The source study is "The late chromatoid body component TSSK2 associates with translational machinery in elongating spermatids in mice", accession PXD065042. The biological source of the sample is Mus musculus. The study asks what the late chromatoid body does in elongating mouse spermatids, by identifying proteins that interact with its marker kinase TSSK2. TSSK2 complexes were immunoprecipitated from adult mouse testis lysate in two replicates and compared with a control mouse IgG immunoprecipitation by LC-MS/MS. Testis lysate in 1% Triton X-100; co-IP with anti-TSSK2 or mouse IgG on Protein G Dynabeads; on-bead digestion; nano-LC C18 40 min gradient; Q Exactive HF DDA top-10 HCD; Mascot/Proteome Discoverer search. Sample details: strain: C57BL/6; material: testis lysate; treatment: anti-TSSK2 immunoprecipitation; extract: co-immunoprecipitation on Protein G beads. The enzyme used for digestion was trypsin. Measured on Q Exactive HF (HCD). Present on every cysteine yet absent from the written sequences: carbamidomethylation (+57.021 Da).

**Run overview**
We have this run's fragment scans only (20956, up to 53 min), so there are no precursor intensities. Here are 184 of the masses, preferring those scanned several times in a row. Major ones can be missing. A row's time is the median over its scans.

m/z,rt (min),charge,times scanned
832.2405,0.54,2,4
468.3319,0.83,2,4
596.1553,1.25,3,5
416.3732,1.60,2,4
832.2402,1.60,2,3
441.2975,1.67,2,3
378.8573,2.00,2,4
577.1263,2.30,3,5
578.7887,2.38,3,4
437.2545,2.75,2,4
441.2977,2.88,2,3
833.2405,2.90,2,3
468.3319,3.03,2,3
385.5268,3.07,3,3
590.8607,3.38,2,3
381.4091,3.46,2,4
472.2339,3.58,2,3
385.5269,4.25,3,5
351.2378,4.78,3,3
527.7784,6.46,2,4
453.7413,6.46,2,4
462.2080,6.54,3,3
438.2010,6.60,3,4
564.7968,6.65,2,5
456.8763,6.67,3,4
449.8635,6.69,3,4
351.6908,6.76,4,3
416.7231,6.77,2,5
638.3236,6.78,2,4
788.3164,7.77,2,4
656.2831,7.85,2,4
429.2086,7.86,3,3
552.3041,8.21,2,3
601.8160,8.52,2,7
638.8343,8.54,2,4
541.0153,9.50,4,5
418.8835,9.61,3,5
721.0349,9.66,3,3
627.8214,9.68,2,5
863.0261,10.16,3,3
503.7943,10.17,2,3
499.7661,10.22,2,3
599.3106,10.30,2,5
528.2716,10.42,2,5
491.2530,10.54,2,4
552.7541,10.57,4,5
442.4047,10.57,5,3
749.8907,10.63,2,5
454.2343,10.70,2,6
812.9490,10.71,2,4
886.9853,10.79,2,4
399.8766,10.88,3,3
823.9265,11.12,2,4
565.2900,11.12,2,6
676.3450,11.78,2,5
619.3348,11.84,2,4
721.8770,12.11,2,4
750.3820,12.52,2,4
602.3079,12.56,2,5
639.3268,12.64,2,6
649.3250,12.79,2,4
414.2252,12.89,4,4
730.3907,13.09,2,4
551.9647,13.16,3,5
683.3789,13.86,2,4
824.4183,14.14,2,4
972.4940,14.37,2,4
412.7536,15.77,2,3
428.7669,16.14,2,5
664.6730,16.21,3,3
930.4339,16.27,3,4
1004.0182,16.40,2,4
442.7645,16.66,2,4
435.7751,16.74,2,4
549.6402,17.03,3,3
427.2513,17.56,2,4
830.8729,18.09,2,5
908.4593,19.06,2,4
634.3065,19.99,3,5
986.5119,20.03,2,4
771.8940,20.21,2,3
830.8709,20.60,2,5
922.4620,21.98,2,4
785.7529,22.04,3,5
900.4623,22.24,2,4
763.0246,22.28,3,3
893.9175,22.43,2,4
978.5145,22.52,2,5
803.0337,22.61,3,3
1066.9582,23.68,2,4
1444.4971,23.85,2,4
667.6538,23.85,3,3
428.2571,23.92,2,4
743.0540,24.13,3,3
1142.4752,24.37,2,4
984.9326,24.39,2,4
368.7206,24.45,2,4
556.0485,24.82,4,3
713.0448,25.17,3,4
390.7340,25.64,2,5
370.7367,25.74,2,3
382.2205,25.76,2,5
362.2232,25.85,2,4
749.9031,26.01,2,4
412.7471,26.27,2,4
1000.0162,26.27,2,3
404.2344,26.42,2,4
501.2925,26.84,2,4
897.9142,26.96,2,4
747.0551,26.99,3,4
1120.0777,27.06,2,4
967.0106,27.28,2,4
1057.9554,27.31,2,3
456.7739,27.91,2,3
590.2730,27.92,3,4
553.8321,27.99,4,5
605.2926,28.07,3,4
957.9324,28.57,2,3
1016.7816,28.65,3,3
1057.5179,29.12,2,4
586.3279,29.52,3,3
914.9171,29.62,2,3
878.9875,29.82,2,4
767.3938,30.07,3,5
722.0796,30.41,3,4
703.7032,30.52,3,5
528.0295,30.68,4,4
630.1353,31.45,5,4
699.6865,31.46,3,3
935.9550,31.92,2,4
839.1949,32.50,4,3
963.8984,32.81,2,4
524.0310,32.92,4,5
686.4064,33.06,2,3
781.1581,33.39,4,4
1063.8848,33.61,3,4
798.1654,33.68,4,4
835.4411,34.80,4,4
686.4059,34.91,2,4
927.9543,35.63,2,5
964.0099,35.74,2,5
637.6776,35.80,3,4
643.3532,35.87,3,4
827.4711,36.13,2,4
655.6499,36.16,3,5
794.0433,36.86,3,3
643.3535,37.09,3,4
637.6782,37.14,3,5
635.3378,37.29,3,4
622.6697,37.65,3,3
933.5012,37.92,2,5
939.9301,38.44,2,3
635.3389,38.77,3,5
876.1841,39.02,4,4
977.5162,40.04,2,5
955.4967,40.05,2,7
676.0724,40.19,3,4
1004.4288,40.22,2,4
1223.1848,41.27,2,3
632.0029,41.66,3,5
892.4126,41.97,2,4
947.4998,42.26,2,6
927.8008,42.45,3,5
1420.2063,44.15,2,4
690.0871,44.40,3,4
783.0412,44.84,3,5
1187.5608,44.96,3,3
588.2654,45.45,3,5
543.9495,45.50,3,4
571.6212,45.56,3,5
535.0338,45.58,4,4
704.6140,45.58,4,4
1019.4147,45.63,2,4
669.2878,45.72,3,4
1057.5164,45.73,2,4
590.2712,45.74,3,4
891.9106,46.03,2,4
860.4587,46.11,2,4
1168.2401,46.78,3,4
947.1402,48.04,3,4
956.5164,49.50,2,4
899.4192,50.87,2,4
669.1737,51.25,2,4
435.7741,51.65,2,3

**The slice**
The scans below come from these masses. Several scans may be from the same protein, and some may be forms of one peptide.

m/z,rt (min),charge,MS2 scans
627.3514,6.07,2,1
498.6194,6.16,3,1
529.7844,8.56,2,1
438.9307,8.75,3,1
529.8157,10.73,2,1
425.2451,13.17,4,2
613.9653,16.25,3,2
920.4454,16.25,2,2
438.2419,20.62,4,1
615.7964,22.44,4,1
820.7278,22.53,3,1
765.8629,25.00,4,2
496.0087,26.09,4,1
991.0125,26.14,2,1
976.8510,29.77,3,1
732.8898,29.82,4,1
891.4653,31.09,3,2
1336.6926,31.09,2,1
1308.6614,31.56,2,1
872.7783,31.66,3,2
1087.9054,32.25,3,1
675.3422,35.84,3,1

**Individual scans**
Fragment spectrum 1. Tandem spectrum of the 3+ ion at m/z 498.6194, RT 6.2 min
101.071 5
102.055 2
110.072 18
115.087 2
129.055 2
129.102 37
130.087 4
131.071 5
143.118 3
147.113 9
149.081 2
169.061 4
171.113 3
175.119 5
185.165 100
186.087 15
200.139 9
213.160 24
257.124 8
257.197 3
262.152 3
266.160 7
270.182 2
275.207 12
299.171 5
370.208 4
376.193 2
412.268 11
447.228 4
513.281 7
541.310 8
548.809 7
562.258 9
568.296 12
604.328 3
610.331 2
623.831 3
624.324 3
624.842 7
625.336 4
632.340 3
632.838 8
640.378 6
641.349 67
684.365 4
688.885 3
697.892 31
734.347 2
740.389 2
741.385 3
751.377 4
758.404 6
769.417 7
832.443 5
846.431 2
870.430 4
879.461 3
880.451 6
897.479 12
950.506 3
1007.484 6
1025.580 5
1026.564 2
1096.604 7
Annotation:
* 101.071 = Q immonium
* 102.055 = E immonium
* 110.072 = H immonium
* 129.102 = y1-H2O+
* 130.087 = y1-NH3+
* 143.118 = internal-LG-CO
* 147.113 = y1+
* 171.113 = internal-LG
* 185.165 = a2+
* 186.087 = internal-GQ
* 200.139 = internal-AK
* 213.160 = b2+
* 257.124 = internal-GQA
* 257.197 = y2-H2O+
* 262.152 = y4-H2O++
* 266.160 = internal-HK
* 270.182 = b3+
* 275.207 = y2+
* 299.171 = internal-LGQ
* 370.208 = internal-LGQA
* 412.268 = y3+
* 541.310 = y4+
* 548.809 = y9++
* 604.328 = y10-NH3++
* 610.331 = b11++
* 632.340 = y11-H2O++
* 632.838 = y11-NH3++
* 640.378 = y5+
* 641.349 = y11++
* 688.885 = y12-H2O++
* 697.892 = y12++
* 769.417 = y6+
* 879.461 = y7-H2O+
* 880.451 = y7-NH3+
* 897.479 = y7+
* 1025.580 = y8+
* 1096.604 = y9+
Candidate: VLGQAKQEVEHKK (99%)

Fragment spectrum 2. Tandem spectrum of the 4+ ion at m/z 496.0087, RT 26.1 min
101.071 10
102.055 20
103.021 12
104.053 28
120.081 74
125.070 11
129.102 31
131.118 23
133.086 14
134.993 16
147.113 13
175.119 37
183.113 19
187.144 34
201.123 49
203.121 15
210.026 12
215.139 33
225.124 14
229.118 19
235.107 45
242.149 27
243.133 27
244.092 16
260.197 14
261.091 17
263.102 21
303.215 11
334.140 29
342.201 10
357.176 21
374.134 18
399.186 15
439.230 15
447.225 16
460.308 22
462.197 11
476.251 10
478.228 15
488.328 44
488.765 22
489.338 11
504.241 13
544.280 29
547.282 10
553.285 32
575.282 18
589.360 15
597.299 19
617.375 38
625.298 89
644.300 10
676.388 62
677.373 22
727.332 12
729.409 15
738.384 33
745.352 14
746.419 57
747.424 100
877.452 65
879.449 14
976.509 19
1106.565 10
Annotation:
* 101.071 = Q immonium
* 102.055 = E immonium
* 104.053 = M immonium
* 120.081 = F immonium
* 175.119 = y1+
* 225.124 = b2-NH3+
* 242.149 = b2+
* 303.215 = y2+
* 334.140 = internal-DFA
* 342.201 = internal-IEV
* 357.176 = b3+
* 439.230 = y7++
* 462.197 = internal-QDFA
* 476.251 = a4+
* 488.328 = y4+
* 488.765 = y8++
* 504.241 = b4+
* 544.280 = y9-H2O++
* 553.285 = y9++
* 575.282 = b5+
* 617.375 = y5+
* 644.300 = b6-H2O+
* 745.352 = b7-H2O+
* 746.419 = y6+
* 877.452 = y7+
* 976.509 = y8+
Candidate: LQDFASTIEVMEEGKKR (99%)

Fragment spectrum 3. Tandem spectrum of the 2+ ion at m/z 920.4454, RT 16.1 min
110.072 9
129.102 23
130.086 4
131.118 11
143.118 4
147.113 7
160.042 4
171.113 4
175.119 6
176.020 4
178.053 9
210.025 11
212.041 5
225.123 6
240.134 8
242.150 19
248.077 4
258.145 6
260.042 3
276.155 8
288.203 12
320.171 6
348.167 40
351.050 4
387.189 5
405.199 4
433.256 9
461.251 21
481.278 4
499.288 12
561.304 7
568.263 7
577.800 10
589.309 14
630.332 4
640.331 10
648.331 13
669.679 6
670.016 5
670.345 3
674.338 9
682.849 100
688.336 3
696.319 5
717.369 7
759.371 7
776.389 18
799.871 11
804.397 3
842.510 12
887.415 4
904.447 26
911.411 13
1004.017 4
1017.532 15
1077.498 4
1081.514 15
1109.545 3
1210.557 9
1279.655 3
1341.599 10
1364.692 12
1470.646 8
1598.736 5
Annotation:
* 129.102 = y1-H2O+
* 130.086 = y1-NH3+
* 147.113 = y1+
* 225.123 = b2-NH3+
* 242.150 = b2+
* 258.145 = y2-H2O+
* 276.155 = y2+
* 387.189 = y3-H2O+
* 405.199 = y3+
* 481.278 = b4-H2O+
* 499.288 = b4+
* 568.263 = y4+
* 630.332 = b5+
* 696.319 = y5+
* 759.371 = b6+
* 799.871 = y13++
* 911.411 = y7+
* 1081.514 = y9+
* 1210.557 = y10+
* 1341.599 = y11+
* 1470.646 = y12+
* 1598.736 = y13+
Candidate: LQKEMEGLSQQYEEK (99%)

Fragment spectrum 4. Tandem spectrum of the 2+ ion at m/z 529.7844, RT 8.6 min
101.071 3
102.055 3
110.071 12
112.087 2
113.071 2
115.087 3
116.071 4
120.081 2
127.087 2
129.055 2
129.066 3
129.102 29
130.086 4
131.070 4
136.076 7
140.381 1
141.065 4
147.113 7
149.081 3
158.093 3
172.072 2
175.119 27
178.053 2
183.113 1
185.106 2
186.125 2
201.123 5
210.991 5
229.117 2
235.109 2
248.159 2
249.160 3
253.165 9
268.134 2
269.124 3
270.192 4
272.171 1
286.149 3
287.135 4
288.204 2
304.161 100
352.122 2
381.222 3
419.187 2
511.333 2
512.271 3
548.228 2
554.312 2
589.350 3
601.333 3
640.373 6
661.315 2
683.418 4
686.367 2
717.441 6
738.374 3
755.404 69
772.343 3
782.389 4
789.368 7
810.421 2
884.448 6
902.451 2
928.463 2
Annotation:
* 101.071 = Q immonium
* 102.055 = E immonium
* 112.087 = R-NH3 immonium
* 158.093 = y1-NH3+
* 175.119 = y1+
* 253.165 = b2-NH3+
* 270.192 = b2+
* 286.149 = y2-H2O+
* 287.135 = y2-NH3+
* 304.161 = y2+
* 381.222 = b3-NH3+
* 419.187 = y3+
* 511.333 = b4+
* 548.228 = y4+
* 640.373 = b5+
* 661.315 = y5+
* 738.374 = b6-NH3+
* 755.404 = b6+
* 772.343 = y6-NH3+
* 789.368 = y6+
* 884.448 = b7+
Candidate: LRQLEDER (99%)

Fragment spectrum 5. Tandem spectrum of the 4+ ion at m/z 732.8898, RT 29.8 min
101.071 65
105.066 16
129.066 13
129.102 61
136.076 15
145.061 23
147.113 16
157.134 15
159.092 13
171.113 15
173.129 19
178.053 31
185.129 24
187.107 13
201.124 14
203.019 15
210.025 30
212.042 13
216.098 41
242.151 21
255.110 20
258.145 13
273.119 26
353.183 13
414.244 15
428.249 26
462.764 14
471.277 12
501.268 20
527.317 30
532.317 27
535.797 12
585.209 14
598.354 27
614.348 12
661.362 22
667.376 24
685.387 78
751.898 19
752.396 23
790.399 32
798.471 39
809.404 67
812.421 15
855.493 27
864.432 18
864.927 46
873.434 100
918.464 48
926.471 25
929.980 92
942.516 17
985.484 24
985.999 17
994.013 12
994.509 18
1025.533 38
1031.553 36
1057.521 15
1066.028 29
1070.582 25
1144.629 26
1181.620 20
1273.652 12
Annotation:
* 101.071 = Q immonium
* 129.102 = y1-H2O+
* 145.061 = internal-GS
* 147.113 = y1+
* 157.134 = a2+
* 171.113 = internal-VA
* 173.129 = internal-SL-CO
* 185.129 = b2+
* 201.124 = internal-SL
* 216.098 = internal-SQ
* 242.151 = internal-QL
* 255.110 = internal-GSQ-H2O
* 258.145 = y2-NH3+
* 273.119 = internal-GSQ
* 414.244 = y3-NH3+
* 428.249 = b4+
* 462.764 = b10-H2O++
* 527.317 = b5+
* 532.317 = y4+
* 535.797 = b11++
* 598.354 = b6+
* 661.362 = y5+
* 667.376 = b7-H2O+
* 685.387 = b7+
* 751.898 = y12++
* 752.396 = y12++ isotope
* 790.399 = y6+
* 798.471 = b8+
* 809.404 = y13++
* 855.493 = b9+
* 864.432 = y14-H2O++
* 864.927 = y14-NH3++
* 873.434 = y14++
* 918.464 = y7+
* 929.980 = y15++
* 942.516 = b10+
* 985.484 = y16-NH3++
* 994.013 = y16++
* 994.509 = y16++ isotope
* 1031.553 = y8+
* 1057.521 = y18-NH3++
* 1066.028 = y18++
* 1070.582 = b11+
* 1144.629 = y9+
* 1273.652 = y10+
Candidate: LAKDVASLGSQLQDTQELLQEETRQK (99%)

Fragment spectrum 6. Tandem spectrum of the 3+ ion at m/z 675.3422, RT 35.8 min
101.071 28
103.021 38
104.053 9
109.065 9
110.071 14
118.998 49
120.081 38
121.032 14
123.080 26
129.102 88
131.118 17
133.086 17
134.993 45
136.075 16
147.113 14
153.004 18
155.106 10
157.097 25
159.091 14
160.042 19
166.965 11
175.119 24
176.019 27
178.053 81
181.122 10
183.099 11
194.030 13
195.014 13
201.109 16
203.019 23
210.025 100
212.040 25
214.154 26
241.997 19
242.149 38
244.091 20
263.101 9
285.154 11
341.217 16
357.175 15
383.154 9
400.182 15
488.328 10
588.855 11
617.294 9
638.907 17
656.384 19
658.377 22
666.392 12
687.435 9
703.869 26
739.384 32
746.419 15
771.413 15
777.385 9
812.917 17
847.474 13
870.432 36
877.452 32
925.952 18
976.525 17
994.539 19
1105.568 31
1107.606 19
Against scan 2, this peptide measures about 43.00 Da heavier. Recurring here: scan 2's y1+, y4+, y6+, y7+ and y8+. Moved by the same mass: scan 2's b2+ to 285.154, b3+ to 400.182.
Annotation:
* 101.071 = Q immonium
* 104.053 = M immonium
* 120.081 = F immonium
* 129.102 = a1+
* 157.097 = b1+
* 175.119 = y1+
* 285.154 = b2+
* 383.154 = b3-NH3+
* 400.182 = b3+
* 488.328 = y4+
* 703.869 = y12++
* 739.384 = y13++
* 746.419 = y6+
* 812.917 = y14++
* 870.432 = y15++
* 877.452 = y7+
* 925.952 = y16-NH3++
* 976.525 = y8+
* 1105.568 = y9+
Candidate: [Carbamyl]-LQDFASTIEVMEEGKKR (85%)

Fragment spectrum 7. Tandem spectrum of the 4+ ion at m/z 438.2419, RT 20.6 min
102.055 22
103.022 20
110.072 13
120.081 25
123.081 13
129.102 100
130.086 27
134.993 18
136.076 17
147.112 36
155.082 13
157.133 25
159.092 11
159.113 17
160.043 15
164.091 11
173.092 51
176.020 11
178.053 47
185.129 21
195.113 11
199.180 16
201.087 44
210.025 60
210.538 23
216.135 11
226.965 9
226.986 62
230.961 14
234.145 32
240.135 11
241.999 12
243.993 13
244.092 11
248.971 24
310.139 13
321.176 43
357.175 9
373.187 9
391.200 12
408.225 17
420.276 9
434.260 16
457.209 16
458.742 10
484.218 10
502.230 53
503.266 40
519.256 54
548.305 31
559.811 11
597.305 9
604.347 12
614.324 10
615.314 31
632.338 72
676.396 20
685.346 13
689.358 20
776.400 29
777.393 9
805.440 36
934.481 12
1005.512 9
Annotation:
* 102.055 = E immonium
* 120.081 = F immonium
* 129.102 = y1-H2O+
* 130.086 = y1-NH3+
* 147.112 = y1+
* 216.135 = y2-H2O+
* 234.145 = y2+
* 321.176 = y3+
* 357.175 = internal-DQL
* 373.187 = b3-H2O+
* 391.200 = b3+
* 434.260 = y4+
* 458.742 = y8-H2O++
* 502.230 = b4-NH3+
* 503.266 = y9++
* 519.256 = b4+
* 548.305 = y5+
* 559.811 = y10++
* 604.347 = a5+
* 614.324 = b5-H2O+
* 615.314 = b5-NH3+
* 632.338 = b5+
* 676.396 = y6+
* 805.440 = y7+
* 934.481 = y8+
* 1005.512 = y9+
Candidate: KFDQLLAEEKNISSK (99%)

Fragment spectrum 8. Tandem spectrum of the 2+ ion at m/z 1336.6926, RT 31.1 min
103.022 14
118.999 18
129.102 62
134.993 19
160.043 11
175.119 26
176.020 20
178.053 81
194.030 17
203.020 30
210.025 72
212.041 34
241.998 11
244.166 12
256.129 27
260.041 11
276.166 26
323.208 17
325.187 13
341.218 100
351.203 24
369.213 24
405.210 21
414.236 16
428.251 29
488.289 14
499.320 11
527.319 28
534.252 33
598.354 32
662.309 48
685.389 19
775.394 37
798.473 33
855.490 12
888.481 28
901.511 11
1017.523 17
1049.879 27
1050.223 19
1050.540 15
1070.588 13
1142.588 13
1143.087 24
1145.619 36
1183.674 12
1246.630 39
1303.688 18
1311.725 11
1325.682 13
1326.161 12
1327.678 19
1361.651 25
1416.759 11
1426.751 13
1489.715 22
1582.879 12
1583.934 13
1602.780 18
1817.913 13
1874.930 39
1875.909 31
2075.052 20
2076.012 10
Against scan 5, this peptide measures about 256.16 Da lighter. Recurring here: that scan's b4+, b5+, b6+, b7+, b8+, b9+ and b11+. Moved by the same mass: that scan's y4+ to 276.166 (y2+ here), y5+ to 405.210 (y3+ here), y6+ to 534.252 (y4+ here), y7+ to 662.309 (y5+ here), y8+ to 775.394 (y6+ here).
Annotation:
* 175.119 = y1+
* 276.166 = y2+
* 405.210 = y3+
* 414.236 = internal-AKDV
* 428.251 = b4+
* 527.319 = b5+
* 534.252 = y4+
* 598.354 = b6+
* 662.309 = y5+
* 685.389 = b7+
* 775.394 = y6+
* 798.473 = b8+
* 855.490 = b9+
* 888.481 = y7+
* 1017.523 = y8+
* 1070.588 = b11+
* 1183.674 = b12+
* 1246.630 = y10+
* 1311.725 = b13+
* 1327.678 = precursor-H2O++
* 1361.651 = y11+
* 1426.751 = b14+
* 1489.715 = y12+
* 1602.780 = y13+
* 1874.930 = y16+
* 2075.052 = y18+
Candidate: LAKDVASLGSQLQDTQELLQEETR (99%)

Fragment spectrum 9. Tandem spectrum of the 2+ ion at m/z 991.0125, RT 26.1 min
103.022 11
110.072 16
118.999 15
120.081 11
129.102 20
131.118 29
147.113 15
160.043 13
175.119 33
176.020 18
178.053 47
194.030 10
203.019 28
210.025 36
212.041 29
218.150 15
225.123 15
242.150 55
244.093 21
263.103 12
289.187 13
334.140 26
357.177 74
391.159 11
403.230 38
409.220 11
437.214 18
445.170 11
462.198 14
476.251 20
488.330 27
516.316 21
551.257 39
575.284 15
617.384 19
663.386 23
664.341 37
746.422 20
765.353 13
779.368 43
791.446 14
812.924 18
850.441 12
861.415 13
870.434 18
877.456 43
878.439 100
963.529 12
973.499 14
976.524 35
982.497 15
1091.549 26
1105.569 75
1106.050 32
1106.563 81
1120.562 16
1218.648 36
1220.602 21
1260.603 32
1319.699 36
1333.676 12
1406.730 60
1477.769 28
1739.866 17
The same neutral mass as scan 2, in a different charge state and at about the same time. Recurring here: scan 2's b2+, b3+, b5+, y1+, y4+, y6+, y7+ and y8+.
Annotation:
* 120.081 = F immonium
* 175.119 = y1+
* 225.123 = b2-NH3+
* 242.150 = b2+
* 334.140 = internal-DFA
* 357.177 = b3+
* 391.159 = internal-QDF
* 462.198 = internal-QDFA
* 488.330 = y4+
* 575.284 = b5+
* 746.422 = y6+
* 812.924 = y14++
* 870.434 = y15++
* 877.456 = y7+
* 976.524 = y8+
* 982.497 = precursor-NH3++
* 1105.569 = y9+
* 1106.563 = y9+ isotope
* 1218.648 = y10+
* 1319.699 = y11+
* 1406.730 = y12+
* 1477.769 = y13+
* 1739.866 = y15+
Candidate: LQDFASTIEVMEEGKKR (99%)

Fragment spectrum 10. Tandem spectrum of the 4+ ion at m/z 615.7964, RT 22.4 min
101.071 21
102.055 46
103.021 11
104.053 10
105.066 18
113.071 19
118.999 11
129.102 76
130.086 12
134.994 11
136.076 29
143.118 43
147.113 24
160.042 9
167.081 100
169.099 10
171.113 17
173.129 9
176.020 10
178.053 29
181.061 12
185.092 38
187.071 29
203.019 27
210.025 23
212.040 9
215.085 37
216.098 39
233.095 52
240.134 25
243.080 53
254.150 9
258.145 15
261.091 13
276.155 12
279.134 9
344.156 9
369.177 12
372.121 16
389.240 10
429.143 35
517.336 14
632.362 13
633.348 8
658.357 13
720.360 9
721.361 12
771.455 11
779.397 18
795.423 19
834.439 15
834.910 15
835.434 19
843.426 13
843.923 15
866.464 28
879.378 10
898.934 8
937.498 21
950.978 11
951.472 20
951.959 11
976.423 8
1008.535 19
Annotation:
* 101.071 = Q immonium
* 102.055 = a1+
* 104.053 = M immonium
* 129.102 = y1-H2O+
* 130.086 = y1-NH3+
* 136.076 = Y immonium
* 147.113 = y1+
* 233.095 = a2+
* 243.080 = b2-H2O+
* 258.145 = y2-H2O+
* 261.091 = b2+
* 276.155 = y2+
* 344.156 = internal-SQQ
* 372.121 = b3-H2O+
* 389.240 = y3+
* 429.143 = b4-H2O+
* 517.336 = y4+
* 632.362 = y5+
* 633.348 = y11++
* 779.397 = y13++
* 795.423 = y6+
* 834.910 = y14-NH3++
* 843.426 = y14++
* 843.923 = y14++ isotope
* 866.464 = y7+
* 898.934 = y15-NH3++
* 937.498 = y8+
* 950.978 = y16++
* 951.472 = y16++ isotope
* 1008.535 = y9+
Candidate: EMEGLSQQYEEKAAAYDKLEK (99%)

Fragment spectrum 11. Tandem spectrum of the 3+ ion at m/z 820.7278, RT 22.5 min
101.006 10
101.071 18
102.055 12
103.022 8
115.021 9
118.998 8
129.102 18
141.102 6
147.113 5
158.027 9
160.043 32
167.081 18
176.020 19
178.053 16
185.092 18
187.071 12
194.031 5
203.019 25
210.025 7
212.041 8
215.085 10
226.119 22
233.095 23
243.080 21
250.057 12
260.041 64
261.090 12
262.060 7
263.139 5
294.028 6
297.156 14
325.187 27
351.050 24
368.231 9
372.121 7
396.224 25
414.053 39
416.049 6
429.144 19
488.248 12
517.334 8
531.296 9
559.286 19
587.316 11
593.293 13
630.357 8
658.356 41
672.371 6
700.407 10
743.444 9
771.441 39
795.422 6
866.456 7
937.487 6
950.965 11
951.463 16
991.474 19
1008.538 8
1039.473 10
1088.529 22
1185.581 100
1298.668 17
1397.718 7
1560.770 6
Same neutral mass as scan 10, in a different charge state and at about the same time. Recurring here: that scan's b2+, y1+, y4+, y6+, y7+, y8+, y9+ and y16++.
Annotation:
* 101.071 = Q immonium
* 102.055 = a1+
* 129.102 = y1-H2O+
* 147.113 = y1+
* 233.095 = a2+
* 243.080 = b2-H2O+
* 261.090 = b2+
* 372.121 = b3-H2O+
* 429.144 = b4-H2O+
* 517.334 = y4+
* 795.422 = y6+
* 866.456 = y7+
* 937.487 = y8+
* 950.965 = y16++
* 951.463 = y16++ isotope
* 1008.538 = y9+
Candidate: EMEGLSQQYEEKAAAYDKLEK (90%)

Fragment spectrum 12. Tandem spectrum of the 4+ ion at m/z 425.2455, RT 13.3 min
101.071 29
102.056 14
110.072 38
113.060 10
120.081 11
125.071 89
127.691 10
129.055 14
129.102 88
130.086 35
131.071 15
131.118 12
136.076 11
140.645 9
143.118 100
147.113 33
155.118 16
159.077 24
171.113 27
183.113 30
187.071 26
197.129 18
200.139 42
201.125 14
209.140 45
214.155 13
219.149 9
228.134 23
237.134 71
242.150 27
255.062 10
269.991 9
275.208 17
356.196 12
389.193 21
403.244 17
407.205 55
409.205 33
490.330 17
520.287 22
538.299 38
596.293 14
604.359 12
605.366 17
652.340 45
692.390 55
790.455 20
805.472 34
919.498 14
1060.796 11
Annotation:
* 101.071 = Q immonium
* 110.072 = H immonium
* 129.102 = y1-H2O+
* 130.086 = y1-NH3+
* 147.113 = y1+
* 183.113 = internal-LS-H2O
* 200.139 = internal-LN-CO
* 201.125 = internal-LS
* 209.140 = a2+
* 214.155 = internal-IQ-CO
* 228.134 = internal-LN
* 237.134 = b2+
* 242.150 = internal-IQ
* 275.208 = y2+
* 403.244 = y7++
* 407.205 = b4-H2O+
* 490.330 = y4+
* 520.287 = b5-H2O+
* 538.299 = b5+
* 596.293 = b11-NH3++
* 605.366 = y5+
* 652.340 = b6+
* 692.390 = y6+
* 805.472 = y7+
Candidate: HVSTLNIQLSDSKKK (99%)

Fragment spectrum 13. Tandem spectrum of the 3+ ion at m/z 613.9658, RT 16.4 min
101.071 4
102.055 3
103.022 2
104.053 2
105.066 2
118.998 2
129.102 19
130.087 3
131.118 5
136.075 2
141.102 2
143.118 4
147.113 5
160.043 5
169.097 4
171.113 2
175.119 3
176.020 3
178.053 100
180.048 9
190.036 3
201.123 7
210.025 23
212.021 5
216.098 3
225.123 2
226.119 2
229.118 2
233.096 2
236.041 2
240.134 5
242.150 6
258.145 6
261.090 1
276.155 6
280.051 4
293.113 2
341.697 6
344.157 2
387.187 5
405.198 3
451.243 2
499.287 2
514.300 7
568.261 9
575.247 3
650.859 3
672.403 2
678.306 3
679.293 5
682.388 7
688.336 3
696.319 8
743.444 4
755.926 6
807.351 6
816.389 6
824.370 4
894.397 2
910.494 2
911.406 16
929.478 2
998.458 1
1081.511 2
The same neutral mass as scan 3, in a different charge state and at about the same time. Shared peaks include that scan's b4+, y1+, y2+, y3+, y4+, y5+, y7+ and y9+.
Annotation:
* 101.071 = Q immonium
* 102.055 = E immonium
* 104.053 = M immonium
* 129.102 = y1-H2O+
* 130.087 = y1-NH3+
* 136.075 = Y immonium
* 147.113 = y1+
* 225.123 = b2-NH3+
* 242.150 = b2+
* 258.145 = y2-H2O+
* 276.155 = y2+
* 344.157 = internal-SQQ
* 387.187 = y3-H2O+
* 405.198 = y3+
* 499.287 = b4+
* 568.261 = y4+
* 678.306 = y5-H2O+
* 679.293 = y5-NH3+
* 696.319 = y5+
* 807.351 = y6-NH3+
* 816.389 = b7+
* 824.370 = y6+
* 911.406 = y7+
* 929.478 = b8+
* 1081.511 = y9+
Candidate: LQKEMEGLSQQYEEK (99%)

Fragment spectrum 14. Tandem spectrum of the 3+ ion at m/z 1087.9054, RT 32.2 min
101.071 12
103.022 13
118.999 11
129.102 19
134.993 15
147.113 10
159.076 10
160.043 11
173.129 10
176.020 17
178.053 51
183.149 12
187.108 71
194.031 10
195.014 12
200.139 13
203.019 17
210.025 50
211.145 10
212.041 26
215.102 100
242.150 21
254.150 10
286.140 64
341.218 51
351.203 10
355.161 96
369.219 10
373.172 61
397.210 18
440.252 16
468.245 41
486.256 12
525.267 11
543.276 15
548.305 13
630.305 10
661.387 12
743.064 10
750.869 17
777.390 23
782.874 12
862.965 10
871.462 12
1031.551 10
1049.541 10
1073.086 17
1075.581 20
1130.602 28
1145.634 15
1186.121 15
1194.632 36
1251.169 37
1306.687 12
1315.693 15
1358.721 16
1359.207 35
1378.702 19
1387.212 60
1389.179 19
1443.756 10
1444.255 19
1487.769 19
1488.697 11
Annotation:
* 101.071 = Q immonium
* 129.102 = y1-H2O+
* 147.113 = y1+
* 159.076 = internal-AS
* 187.108 = a2+
* 215.102 = b2+
* 242.150 = internal-QL
* 286.140 = b3+
* 355.161 = b4-H2O+
* 373.172 = b4+
* 468.245 = b5-H2O+
* 486.256 = b5+
* 525.267 = b6-H2O+
* 543.276 = b6+
* 548.305 = y5+
* 630.305 = b7+
* 661.387 = y6+
* 871.462 = b9+
* 1073.086 = y18++
* 1130.602 = y19++
* 1186.121 = y20-NH3++
* 1194.632 = y20++
* 1251.169 = y21++
* 1306.687 = y22-NH3++
* 1358.721 = y23++
* 1378.702 = y24-NH3++
* 1387.212 = y24++
* 1443.756 = y25++
* 1444.255 = y25++ isotope
Candidate: DVASLGSQLQDTQELLQEETRQKLNVSTK isolated at M+3 (90%)

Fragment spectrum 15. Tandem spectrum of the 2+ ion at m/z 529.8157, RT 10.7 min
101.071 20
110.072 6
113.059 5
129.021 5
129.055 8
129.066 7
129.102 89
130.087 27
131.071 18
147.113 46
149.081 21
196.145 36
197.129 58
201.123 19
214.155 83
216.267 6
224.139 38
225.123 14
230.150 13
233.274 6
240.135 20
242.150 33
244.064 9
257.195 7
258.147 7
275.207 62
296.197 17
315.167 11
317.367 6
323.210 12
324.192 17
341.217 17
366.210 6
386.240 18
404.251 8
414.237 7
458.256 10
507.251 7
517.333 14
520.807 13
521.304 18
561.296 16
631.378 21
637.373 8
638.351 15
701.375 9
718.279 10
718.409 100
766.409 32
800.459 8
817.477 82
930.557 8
Annotation:
* 101.071 = a1+
* 129.102 = y1-H2O+
* 130.087 = y1-NH3+
* 147.113 = y1+
* 214.155 = a2+
* 224.139 = b2-H2O+
* 225.123 = b2-NH3+
* 242.150 = b2+
* 257.195 = y2-H2O+
* 275.207 = y2+
* 315.167 = internal-SNL
* 323.210 = b3-H2O+
* 324.192 = b3-NH3+
* 341.217 = b3+
* 386.240 = y3-H2O+
* 404.251 = y3+
* 414.237 = internal-IVSN
* 517.333 = y4+
* 520.807 = precursor-H2O++
* 521.304 = precursor-NH3++
* 631.378 = y5+
* 637.373 = b6-H2O+
* 638.351 = b6-NH3+
* 701.375 = y6-NH3+
* 718.409 = y6+
* 766.409 = b7-H2O+
* 800.459 = y7-NH3+
* 817.477 = y7+
* 930.557 = y8+
Candidate: QIVSNLEKK (50%) or QLVSNLEKK (50%)
These differ only by I and L, which have the same mass.

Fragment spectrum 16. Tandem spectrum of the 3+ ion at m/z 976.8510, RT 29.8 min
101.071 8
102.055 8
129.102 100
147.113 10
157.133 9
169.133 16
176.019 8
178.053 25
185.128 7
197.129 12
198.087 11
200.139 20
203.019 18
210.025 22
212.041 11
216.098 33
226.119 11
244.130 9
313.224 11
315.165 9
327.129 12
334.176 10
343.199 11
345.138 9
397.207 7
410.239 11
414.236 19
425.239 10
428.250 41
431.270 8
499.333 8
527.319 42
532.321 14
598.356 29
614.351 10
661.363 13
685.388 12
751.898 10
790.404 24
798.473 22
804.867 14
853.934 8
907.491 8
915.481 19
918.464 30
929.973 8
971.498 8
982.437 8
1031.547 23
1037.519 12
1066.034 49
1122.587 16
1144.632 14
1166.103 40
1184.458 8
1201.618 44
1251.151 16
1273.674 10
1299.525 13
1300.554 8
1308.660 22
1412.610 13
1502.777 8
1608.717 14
Same neutral mass as scan 5, at another charge and at about the same time. Recurring here: that scan's y6+, y7+, y8+, y9+, y10+, y12++, y15++ and y18++.
Annotation:
* 101.071 = Q immonium
* 102.055 = E immonium
* 129.102 = y1-H2O+
* 147.113 = y1+
* 157.133 = a2+
* 185.128 = b2+
* 200.139 = internal-AK
* 244.130 = internal-KD
* 313.224 = b3+
* 315.165 = internal-AKD
* 343.199 = b7++
* 410.239 = b4-H2O+
* 414.236 = internal-AKDV
* 428.250 = b4+
* 431.270 = y3+
* 527.319 = b5+
* 532.321 = y4+
* 598.356 = b6+
* 661.363 = y5+
* 685.388 = b7+
* 751.898 = y12++
* 790.404 = y6+
* 798.473 = b8+
* 918.464 = y7+
* 929.973 = y15++
* 1031.547 = y8+
* 1037.519 = y17++
* 1066.034 = y18++
* 1122.587 = y19++
* 1144.632 = y9+
* 1166.103 = y20++
* 1201.618 = y21++
* 1251.151 = y22++
* 1273.674 = y10+
* 1308.660 = y23++
* 1502.777 = y12+
Candidate: LAKDVASLGSQLQDTQELLQEETRQK (99%)
Probable co-eluting peptide: NTEPVLDSDGSYFMYSK [z=2] - b2+ 216.098, b3+ 345.138, y3+ 397.207, y8+ 982.437, y11+ 1299.525, y12+ 1412.610, y14+ 1608.717

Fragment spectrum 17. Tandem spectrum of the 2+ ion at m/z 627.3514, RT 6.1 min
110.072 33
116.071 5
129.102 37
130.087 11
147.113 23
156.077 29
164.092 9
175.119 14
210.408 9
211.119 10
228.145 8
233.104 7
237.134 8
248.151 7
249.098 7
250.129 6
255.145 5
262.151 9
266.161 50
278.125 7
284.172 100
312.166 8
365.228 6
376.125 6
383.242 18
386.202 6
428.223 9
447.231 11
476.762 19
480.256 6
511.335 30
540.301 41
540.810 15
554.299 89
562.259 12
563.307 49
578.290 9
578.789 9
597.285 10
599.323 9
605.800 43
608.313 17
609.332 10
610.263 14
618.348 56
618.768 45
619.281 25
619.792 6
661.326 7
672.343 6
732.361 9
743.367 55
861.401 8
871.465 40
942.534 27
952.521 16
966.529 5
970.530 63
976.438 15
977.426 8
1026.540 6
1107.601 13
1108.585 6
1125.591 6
Annotation:
* 110.072 = H immonium
* 129.102 = y1-H2O+
* 130.087 = y1-NH3+
* 147.113 = y1+
* 211.119 = b2-NH3+
* 228.145 = b2+
* 237.134 = internal-VH
* 262.151 = b5-H2O++
* 266.161 = y2-H2O+
* 284.172 = y2+
* 365.228 = y3-H2O+
* 383.242 = y3+
* 428.223 = b4+
* 476.762 = b9-H2O++
* 480.256 = internal-DKVH
* 511.335 = y4+
* 554.299 = b10++
* 609.332 = y5-NH3+
* 618.348 = precursor-H2O++
* 743.367 = b7+
* 871.465 = b8+
* 942.534 = a9+
* 952.521 = b9-H2O+
* 970.530 = b9+
Candidate: ARAELSDKVHK (99%)

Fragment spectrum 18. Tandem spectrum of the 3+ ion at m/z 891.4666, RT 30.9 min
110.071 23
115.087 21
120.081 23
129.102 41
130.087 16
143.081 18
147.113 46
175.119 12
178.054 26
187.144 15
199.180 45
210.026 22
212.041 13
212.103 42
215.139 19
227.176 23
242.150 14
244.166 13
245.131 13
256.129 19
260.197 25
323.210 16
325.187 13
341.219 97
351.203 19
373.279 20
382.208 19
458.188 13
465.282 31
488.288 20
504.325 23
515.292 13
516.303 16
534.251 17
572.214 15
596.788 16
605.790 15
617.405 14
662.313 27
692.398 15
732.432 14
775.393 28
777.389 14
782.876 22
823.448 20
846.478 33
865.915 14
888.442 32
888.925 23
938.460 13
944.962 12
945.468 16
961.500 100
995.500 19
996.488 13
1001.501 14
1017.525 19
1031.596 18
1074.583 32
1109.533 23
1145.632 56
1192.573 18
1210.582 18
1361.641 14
Same neutral mass as scan 8, in a different charge state and at about the same time. The peaks in common include that scan's y1+, y4+, y5+, y6+, y8+ and y11+.
Annotation:
* 175.119 = y1+
* 534.251 = y4+
* 662.313 = y5+
* 775.393 = y6+
* 865.915 = y14++
* 1017.525 = y8+
* 1361.641 = y11+
Candidate: LAKDVASLGSQLQDTQELLQEETR (90%)

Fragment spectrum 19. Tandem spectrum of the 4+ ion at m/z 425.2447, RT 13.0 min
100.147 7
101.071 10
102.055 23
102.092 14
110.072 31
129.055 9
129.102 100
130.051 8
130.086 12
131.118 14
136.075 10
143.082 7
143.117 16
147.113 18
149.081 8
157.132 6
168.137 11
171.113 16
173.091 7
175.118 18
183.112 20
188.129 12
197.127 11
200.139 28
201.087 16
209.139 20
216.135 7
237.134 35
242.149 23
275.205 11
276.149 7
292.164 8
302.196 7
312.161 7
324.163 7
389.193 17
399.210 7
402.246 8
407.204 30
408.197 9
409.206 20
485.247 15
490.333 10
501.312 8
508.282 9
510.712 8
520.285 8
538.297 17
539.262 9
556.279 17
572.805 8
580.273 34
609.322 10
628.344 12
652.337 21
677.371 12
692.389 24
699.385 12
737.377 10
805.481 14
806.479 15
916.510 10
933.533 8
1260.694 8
Same precursor as scan 12 and at about the same time. The peaks in common include scan 12's b2+, b5+, b6+, y1+, y2+, y4+, y6+ and y7+.
Annotation:
* 101.071 = Q immonium
* 110.072 = H immonium
* 129.102 = y1-H2O+
* 130.086 = y1-NH3+
* 147.113 = y1+
* 209.139 = a2+
* 237.134 = b2+
* 275.205 = y2+
* 324.163 = b3+
* 407.204 = b4-H2O+
* 490.333 = y4+
* 520.285 = b5-H2O+
* 538.297 = b5+
* 652.337 = b6+
* 692.389 = y6+
* 805.481 = y7+
* 916.510 = y8-NH3+
* 933.533 = y8+
Candidate: HVSTLNIQLSDSKKK (99%)

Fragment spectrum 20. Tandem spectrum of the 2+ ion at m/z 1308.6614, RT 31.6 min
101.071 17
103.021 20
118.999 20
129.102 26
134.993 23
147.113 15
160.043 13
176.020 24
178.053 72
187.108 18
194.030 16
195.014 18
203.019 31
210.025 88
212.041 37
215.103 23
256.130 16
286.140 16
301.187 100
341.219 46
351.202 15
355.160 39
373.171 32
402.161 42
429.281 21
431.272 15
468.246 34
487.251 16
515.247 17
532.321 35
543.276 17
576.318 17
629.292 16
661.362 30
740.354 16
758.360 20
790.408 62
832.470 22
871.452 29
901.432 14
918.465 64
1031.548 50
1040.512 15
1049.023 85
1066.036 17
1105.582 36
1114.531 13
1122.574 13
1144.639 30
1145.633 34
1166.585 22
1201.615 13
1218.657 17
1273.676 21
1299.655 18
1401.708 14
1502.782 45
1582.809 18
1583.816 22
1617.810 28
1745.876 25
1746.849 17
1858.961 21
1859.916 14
Against scan 5, this peptide measures about 312.22 Da lighter. Recurring here: scan 5's y4+, y5+, y6+, y7+, y8+, y9+, y10+ and y18++. Moved by the same mass: scan 5's b6+ to 286.140 (b3+ here), b7+ to 373.171 (b4+ here), b9+ to 543.276 (b6+ here).
Annotation:
* 101.071 = Q immonium
* 129.102 = y1-H2O+
* 147.113 = y1+
* 187.108 = a2+
* 215.103 = b2+
* 286.140 = b3+
* 355.160 = b4-H2O+
* 373.171 = b4+
* 431.272 = y3+
* 468.246 = b5-H2O+
* 532.321 = y4+
* 543.276 = b6+
* 661.362 = y5+
* 740.354 = b8-H2O+
* 790.408 = y6+
* 871.452 = b9+
* 901.432 = y7-NH3+
* 918.465 = y7+
* 1031.548 = y8+
* 1066.036 = y18++
* 1114.531 = b11+
* 1122.574 = y19++
* 1144.639 = y9+
* 1145.633 = y9+ isotope
* 1201.615 = y21++
* 1273.676 = y10+
* 1299.655 = precursor-H2O++
* 1502.782 = y12+
* 1617.810 = y13+
* 1745.876 = y14+
* 1858.961 = y15+
Candidate: DVASLGSQLQDTQELLQEETRQK (99%)

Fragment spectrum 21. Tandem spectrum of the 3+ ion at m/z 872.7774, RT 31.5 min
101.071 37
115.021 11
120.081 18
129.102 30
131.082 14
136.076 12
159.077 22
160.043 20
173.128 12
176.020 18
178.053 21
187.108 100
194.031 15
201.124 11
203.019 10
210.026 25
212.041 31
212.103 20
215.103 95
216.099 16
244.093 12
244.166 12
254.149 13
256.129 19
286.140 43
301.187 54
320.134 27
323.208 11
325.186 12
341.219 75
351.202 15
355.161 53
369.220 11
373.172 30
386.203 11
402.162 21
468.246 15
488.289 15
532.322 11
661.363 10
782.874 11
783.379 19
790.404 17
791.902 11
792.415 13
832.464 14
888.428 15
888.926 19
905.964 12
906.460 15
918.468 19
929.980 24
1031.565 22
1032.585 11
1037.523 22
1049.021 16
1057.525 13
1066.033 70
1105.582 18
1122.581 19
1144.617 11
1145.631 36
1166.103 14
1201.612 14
Same neutral mass as scan 20, at another charge and at about the same time. The peaks in common include scan 20's b4+, y4+, y5+, y6+, y7+, y18++, y19++ and y21++.
Annotation:
* 101.071 = Q immonium
* 129.102 = y1-H2O+
* 131.082 = internal-AS-CO
* 159.077 = internal-AS
* 173.128 = internal-SL-CO
* 187.108 = a2+
* 201.124 = internal-SL
* 215.103 = b2+
* 216.099 = internal-SQ
* 244.093 = internal-QD
* 286.140 = b3+
* 355.161 = b4-H2O+
* 373.172 = b4+
* 386.203 = internal-LGSQ
* 468.246 = b5-H2O+
* 532.322 = y4+
* 661.363 = y5+
* 790.404 = y6+
* 918.468 = y7+
* 929.980 = y15++
* 1037.523 = y17++
* 1057.525 = y18-NH3++
* 1066.033 = y18++
* 1122.581 = y19++
* 1166.103 = y20++
* 1201.612 = y21++
Candidate: DVASLGSQLQDTQELLQEETRQK (99%)

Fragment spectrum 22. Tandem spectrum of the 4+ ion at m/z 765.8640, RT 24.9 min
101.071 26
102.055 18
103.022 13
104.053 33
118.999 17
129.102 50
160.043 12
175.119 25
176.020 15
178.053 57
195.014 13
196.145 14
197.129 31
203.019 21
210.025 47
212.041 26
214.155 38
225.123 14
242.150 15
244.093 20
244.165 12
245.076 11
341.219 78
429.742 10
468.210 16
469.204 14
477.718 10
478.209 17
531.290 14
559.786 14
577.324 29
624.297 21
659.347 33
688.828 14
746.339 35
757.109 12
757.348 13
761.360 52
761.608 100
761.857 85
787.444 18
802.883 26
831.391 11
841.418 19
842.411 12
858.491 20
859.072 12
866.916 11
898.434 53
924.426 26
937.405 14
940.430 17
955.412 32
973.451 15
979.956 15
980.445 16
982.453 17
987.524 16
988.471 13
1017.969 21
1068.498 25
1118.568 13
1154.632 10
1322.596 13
Annotation:
* 101.071 = a1+
* 102.055 = E immonium
* 104.053 = M immonium
* 175.119 = y1+
* 214.155 = a2+
* 225.123 = b2-NH3+
* 242.150 = b2+
* 244.093 = internal-QD
* 245.076 = internal-ED
* 429.742 = y7++
* 468.210 = b4-H2O+
* 477.718 = b8-H2O++
* 478.209 = b8-NH3++
* 531.290 = y4+
* 559.786 = y9++
* 659.347 = y5+
* 688.828 = y11++
* 746.339 = y12++
* 761.360 = precursor-H2O++++
* 761.608 = precursor-NH3++++
* 761.857 = precursor-NH3++++ isotope
* 787.444 = y6+
* 802.883 = y13++
* 859.072 = y21+++
* 866.916 = y14++
* 924.426 = y15++
* 940.430 = y23+++
* 955.412 = b8-NH3+
* 987.524 = y8+
* 1068.498 = b9-NH3+
* 1118.568 = y9+
* 1322.596 = b22++
Candidate: QLEDERNSLQDQLDEEMEAKQNLER (99%)

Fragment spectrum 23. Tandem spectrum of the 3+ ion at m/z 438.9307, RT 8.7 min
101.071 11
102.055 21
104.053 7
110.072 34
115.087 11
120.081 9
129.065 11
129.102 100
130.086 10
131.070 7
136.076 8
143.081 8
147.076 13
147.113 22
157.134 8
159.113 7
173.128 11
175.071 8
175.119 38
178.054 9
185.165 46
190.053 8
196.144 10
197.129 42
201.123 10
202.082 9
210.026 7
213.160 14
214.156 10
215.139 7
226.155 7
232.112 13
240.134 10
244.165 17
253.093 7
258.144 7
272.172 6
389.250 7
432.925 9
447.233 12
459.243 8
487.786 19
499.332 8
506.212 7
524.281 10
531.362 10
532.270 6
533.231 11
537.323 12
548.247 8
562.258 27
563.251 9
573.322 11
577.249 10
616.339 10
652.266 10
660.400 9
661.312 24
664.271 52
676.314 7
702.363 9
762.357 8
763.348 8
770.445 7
Annotation:
* 101.071 = a1+
* 102.055 = E immonium
* 129.102 = y1-H2O+
* 130.086 = y1-NH3+
* 147.113 = y1+
* 214.156 = a2+
* 258.144 = y2-NH3+
* 432.925 = precursor-H2O+++
* 487.786 = y8++
* 524.281 = b5-H2O+
* 531.362 = y4+
* 537.323 = y9++
* 660.400 = y5+
Candidate: QIVSNLEKKQK (45%) or QLVSNLEKKQK (45%)
These differ only by I and L, which have the same mass.

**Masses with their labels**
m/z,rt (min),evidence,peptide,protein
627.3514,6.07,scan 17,ARAELSDKVHK,Myh11
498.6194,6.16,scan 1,VLGQAKQEVEHKK,Myh11
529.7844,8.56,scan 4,LRQLEDER,Myh11
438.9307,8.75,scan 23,QIVSNLEKKQK (I or L uncertain),Myh11 (or a close relative)
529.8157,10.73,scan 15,QIVSNLEKK (I or L uncertain),Myh11 (or a close relative)
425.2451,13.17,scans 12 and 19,HVSTLNIQLSDSKKK,Myh11
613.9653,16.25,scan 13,LQKEMEGLSQQYEEK,Myh11
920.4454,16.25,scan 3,LQKEMEGLSQQYEEK,Myh11
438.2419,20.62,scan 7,KFDQLLAEEKNISSK,Myh11
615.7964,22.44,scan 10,EMEGLSQQYEEKAAAYDKLEK,Myh11
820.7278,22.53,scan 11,EMEGLSQQYEEKAAAYDKLEK,Myh11
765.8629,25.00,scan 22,QLEDERNSLQDQLDEEMEAKQNLER,Myh11
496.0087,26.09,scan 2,LQDFASTIEVMEEGKKR,Myh11
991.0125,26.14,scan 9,LQDFASTIEVMEEGKKR,Myh11
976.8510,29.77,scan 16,LAKDVASLGSQLQDTQELLQEETRQK,Myh11
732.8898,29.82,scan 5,LAKDVASLGSQLQDTQELLQEETRQK,Myh11
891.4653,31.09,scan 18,LAKDVASLGSQLQDTQELLQEETR,Myh11
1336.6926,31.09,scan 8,LAKDVASLGSQLQDTQELLQEETR,Myh11
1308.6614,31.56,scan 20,DVASLGSQLQDTQELLQEETRQK,Myh11
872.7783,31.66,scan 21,DVASLGSQLQDTQELLQEETRQK,Myh11
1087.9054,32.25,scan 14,DVASLGSQLQDTQELLQEETRQKLNVSTK isolated at M+3,Myh11
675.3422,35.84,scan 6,[Carbamyl]-LQDFASTIEVMEEGKKR,Myh11

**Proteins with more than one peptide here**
- Scans 1, 2, 3, 4, 5, 6, 7, 8, 9, 10, 11, 12, 13, 14, 15, 16, 17, 18, 19, 20, 21, 22 and 23: 15 peptides of Myosin-11 (Myh11, O08638). These scans cover residues 1242-1254, 1274-1284, 1306-1420 and 1441-1466 of its 1972 residues. 2 of the peptides could also come from a close relative.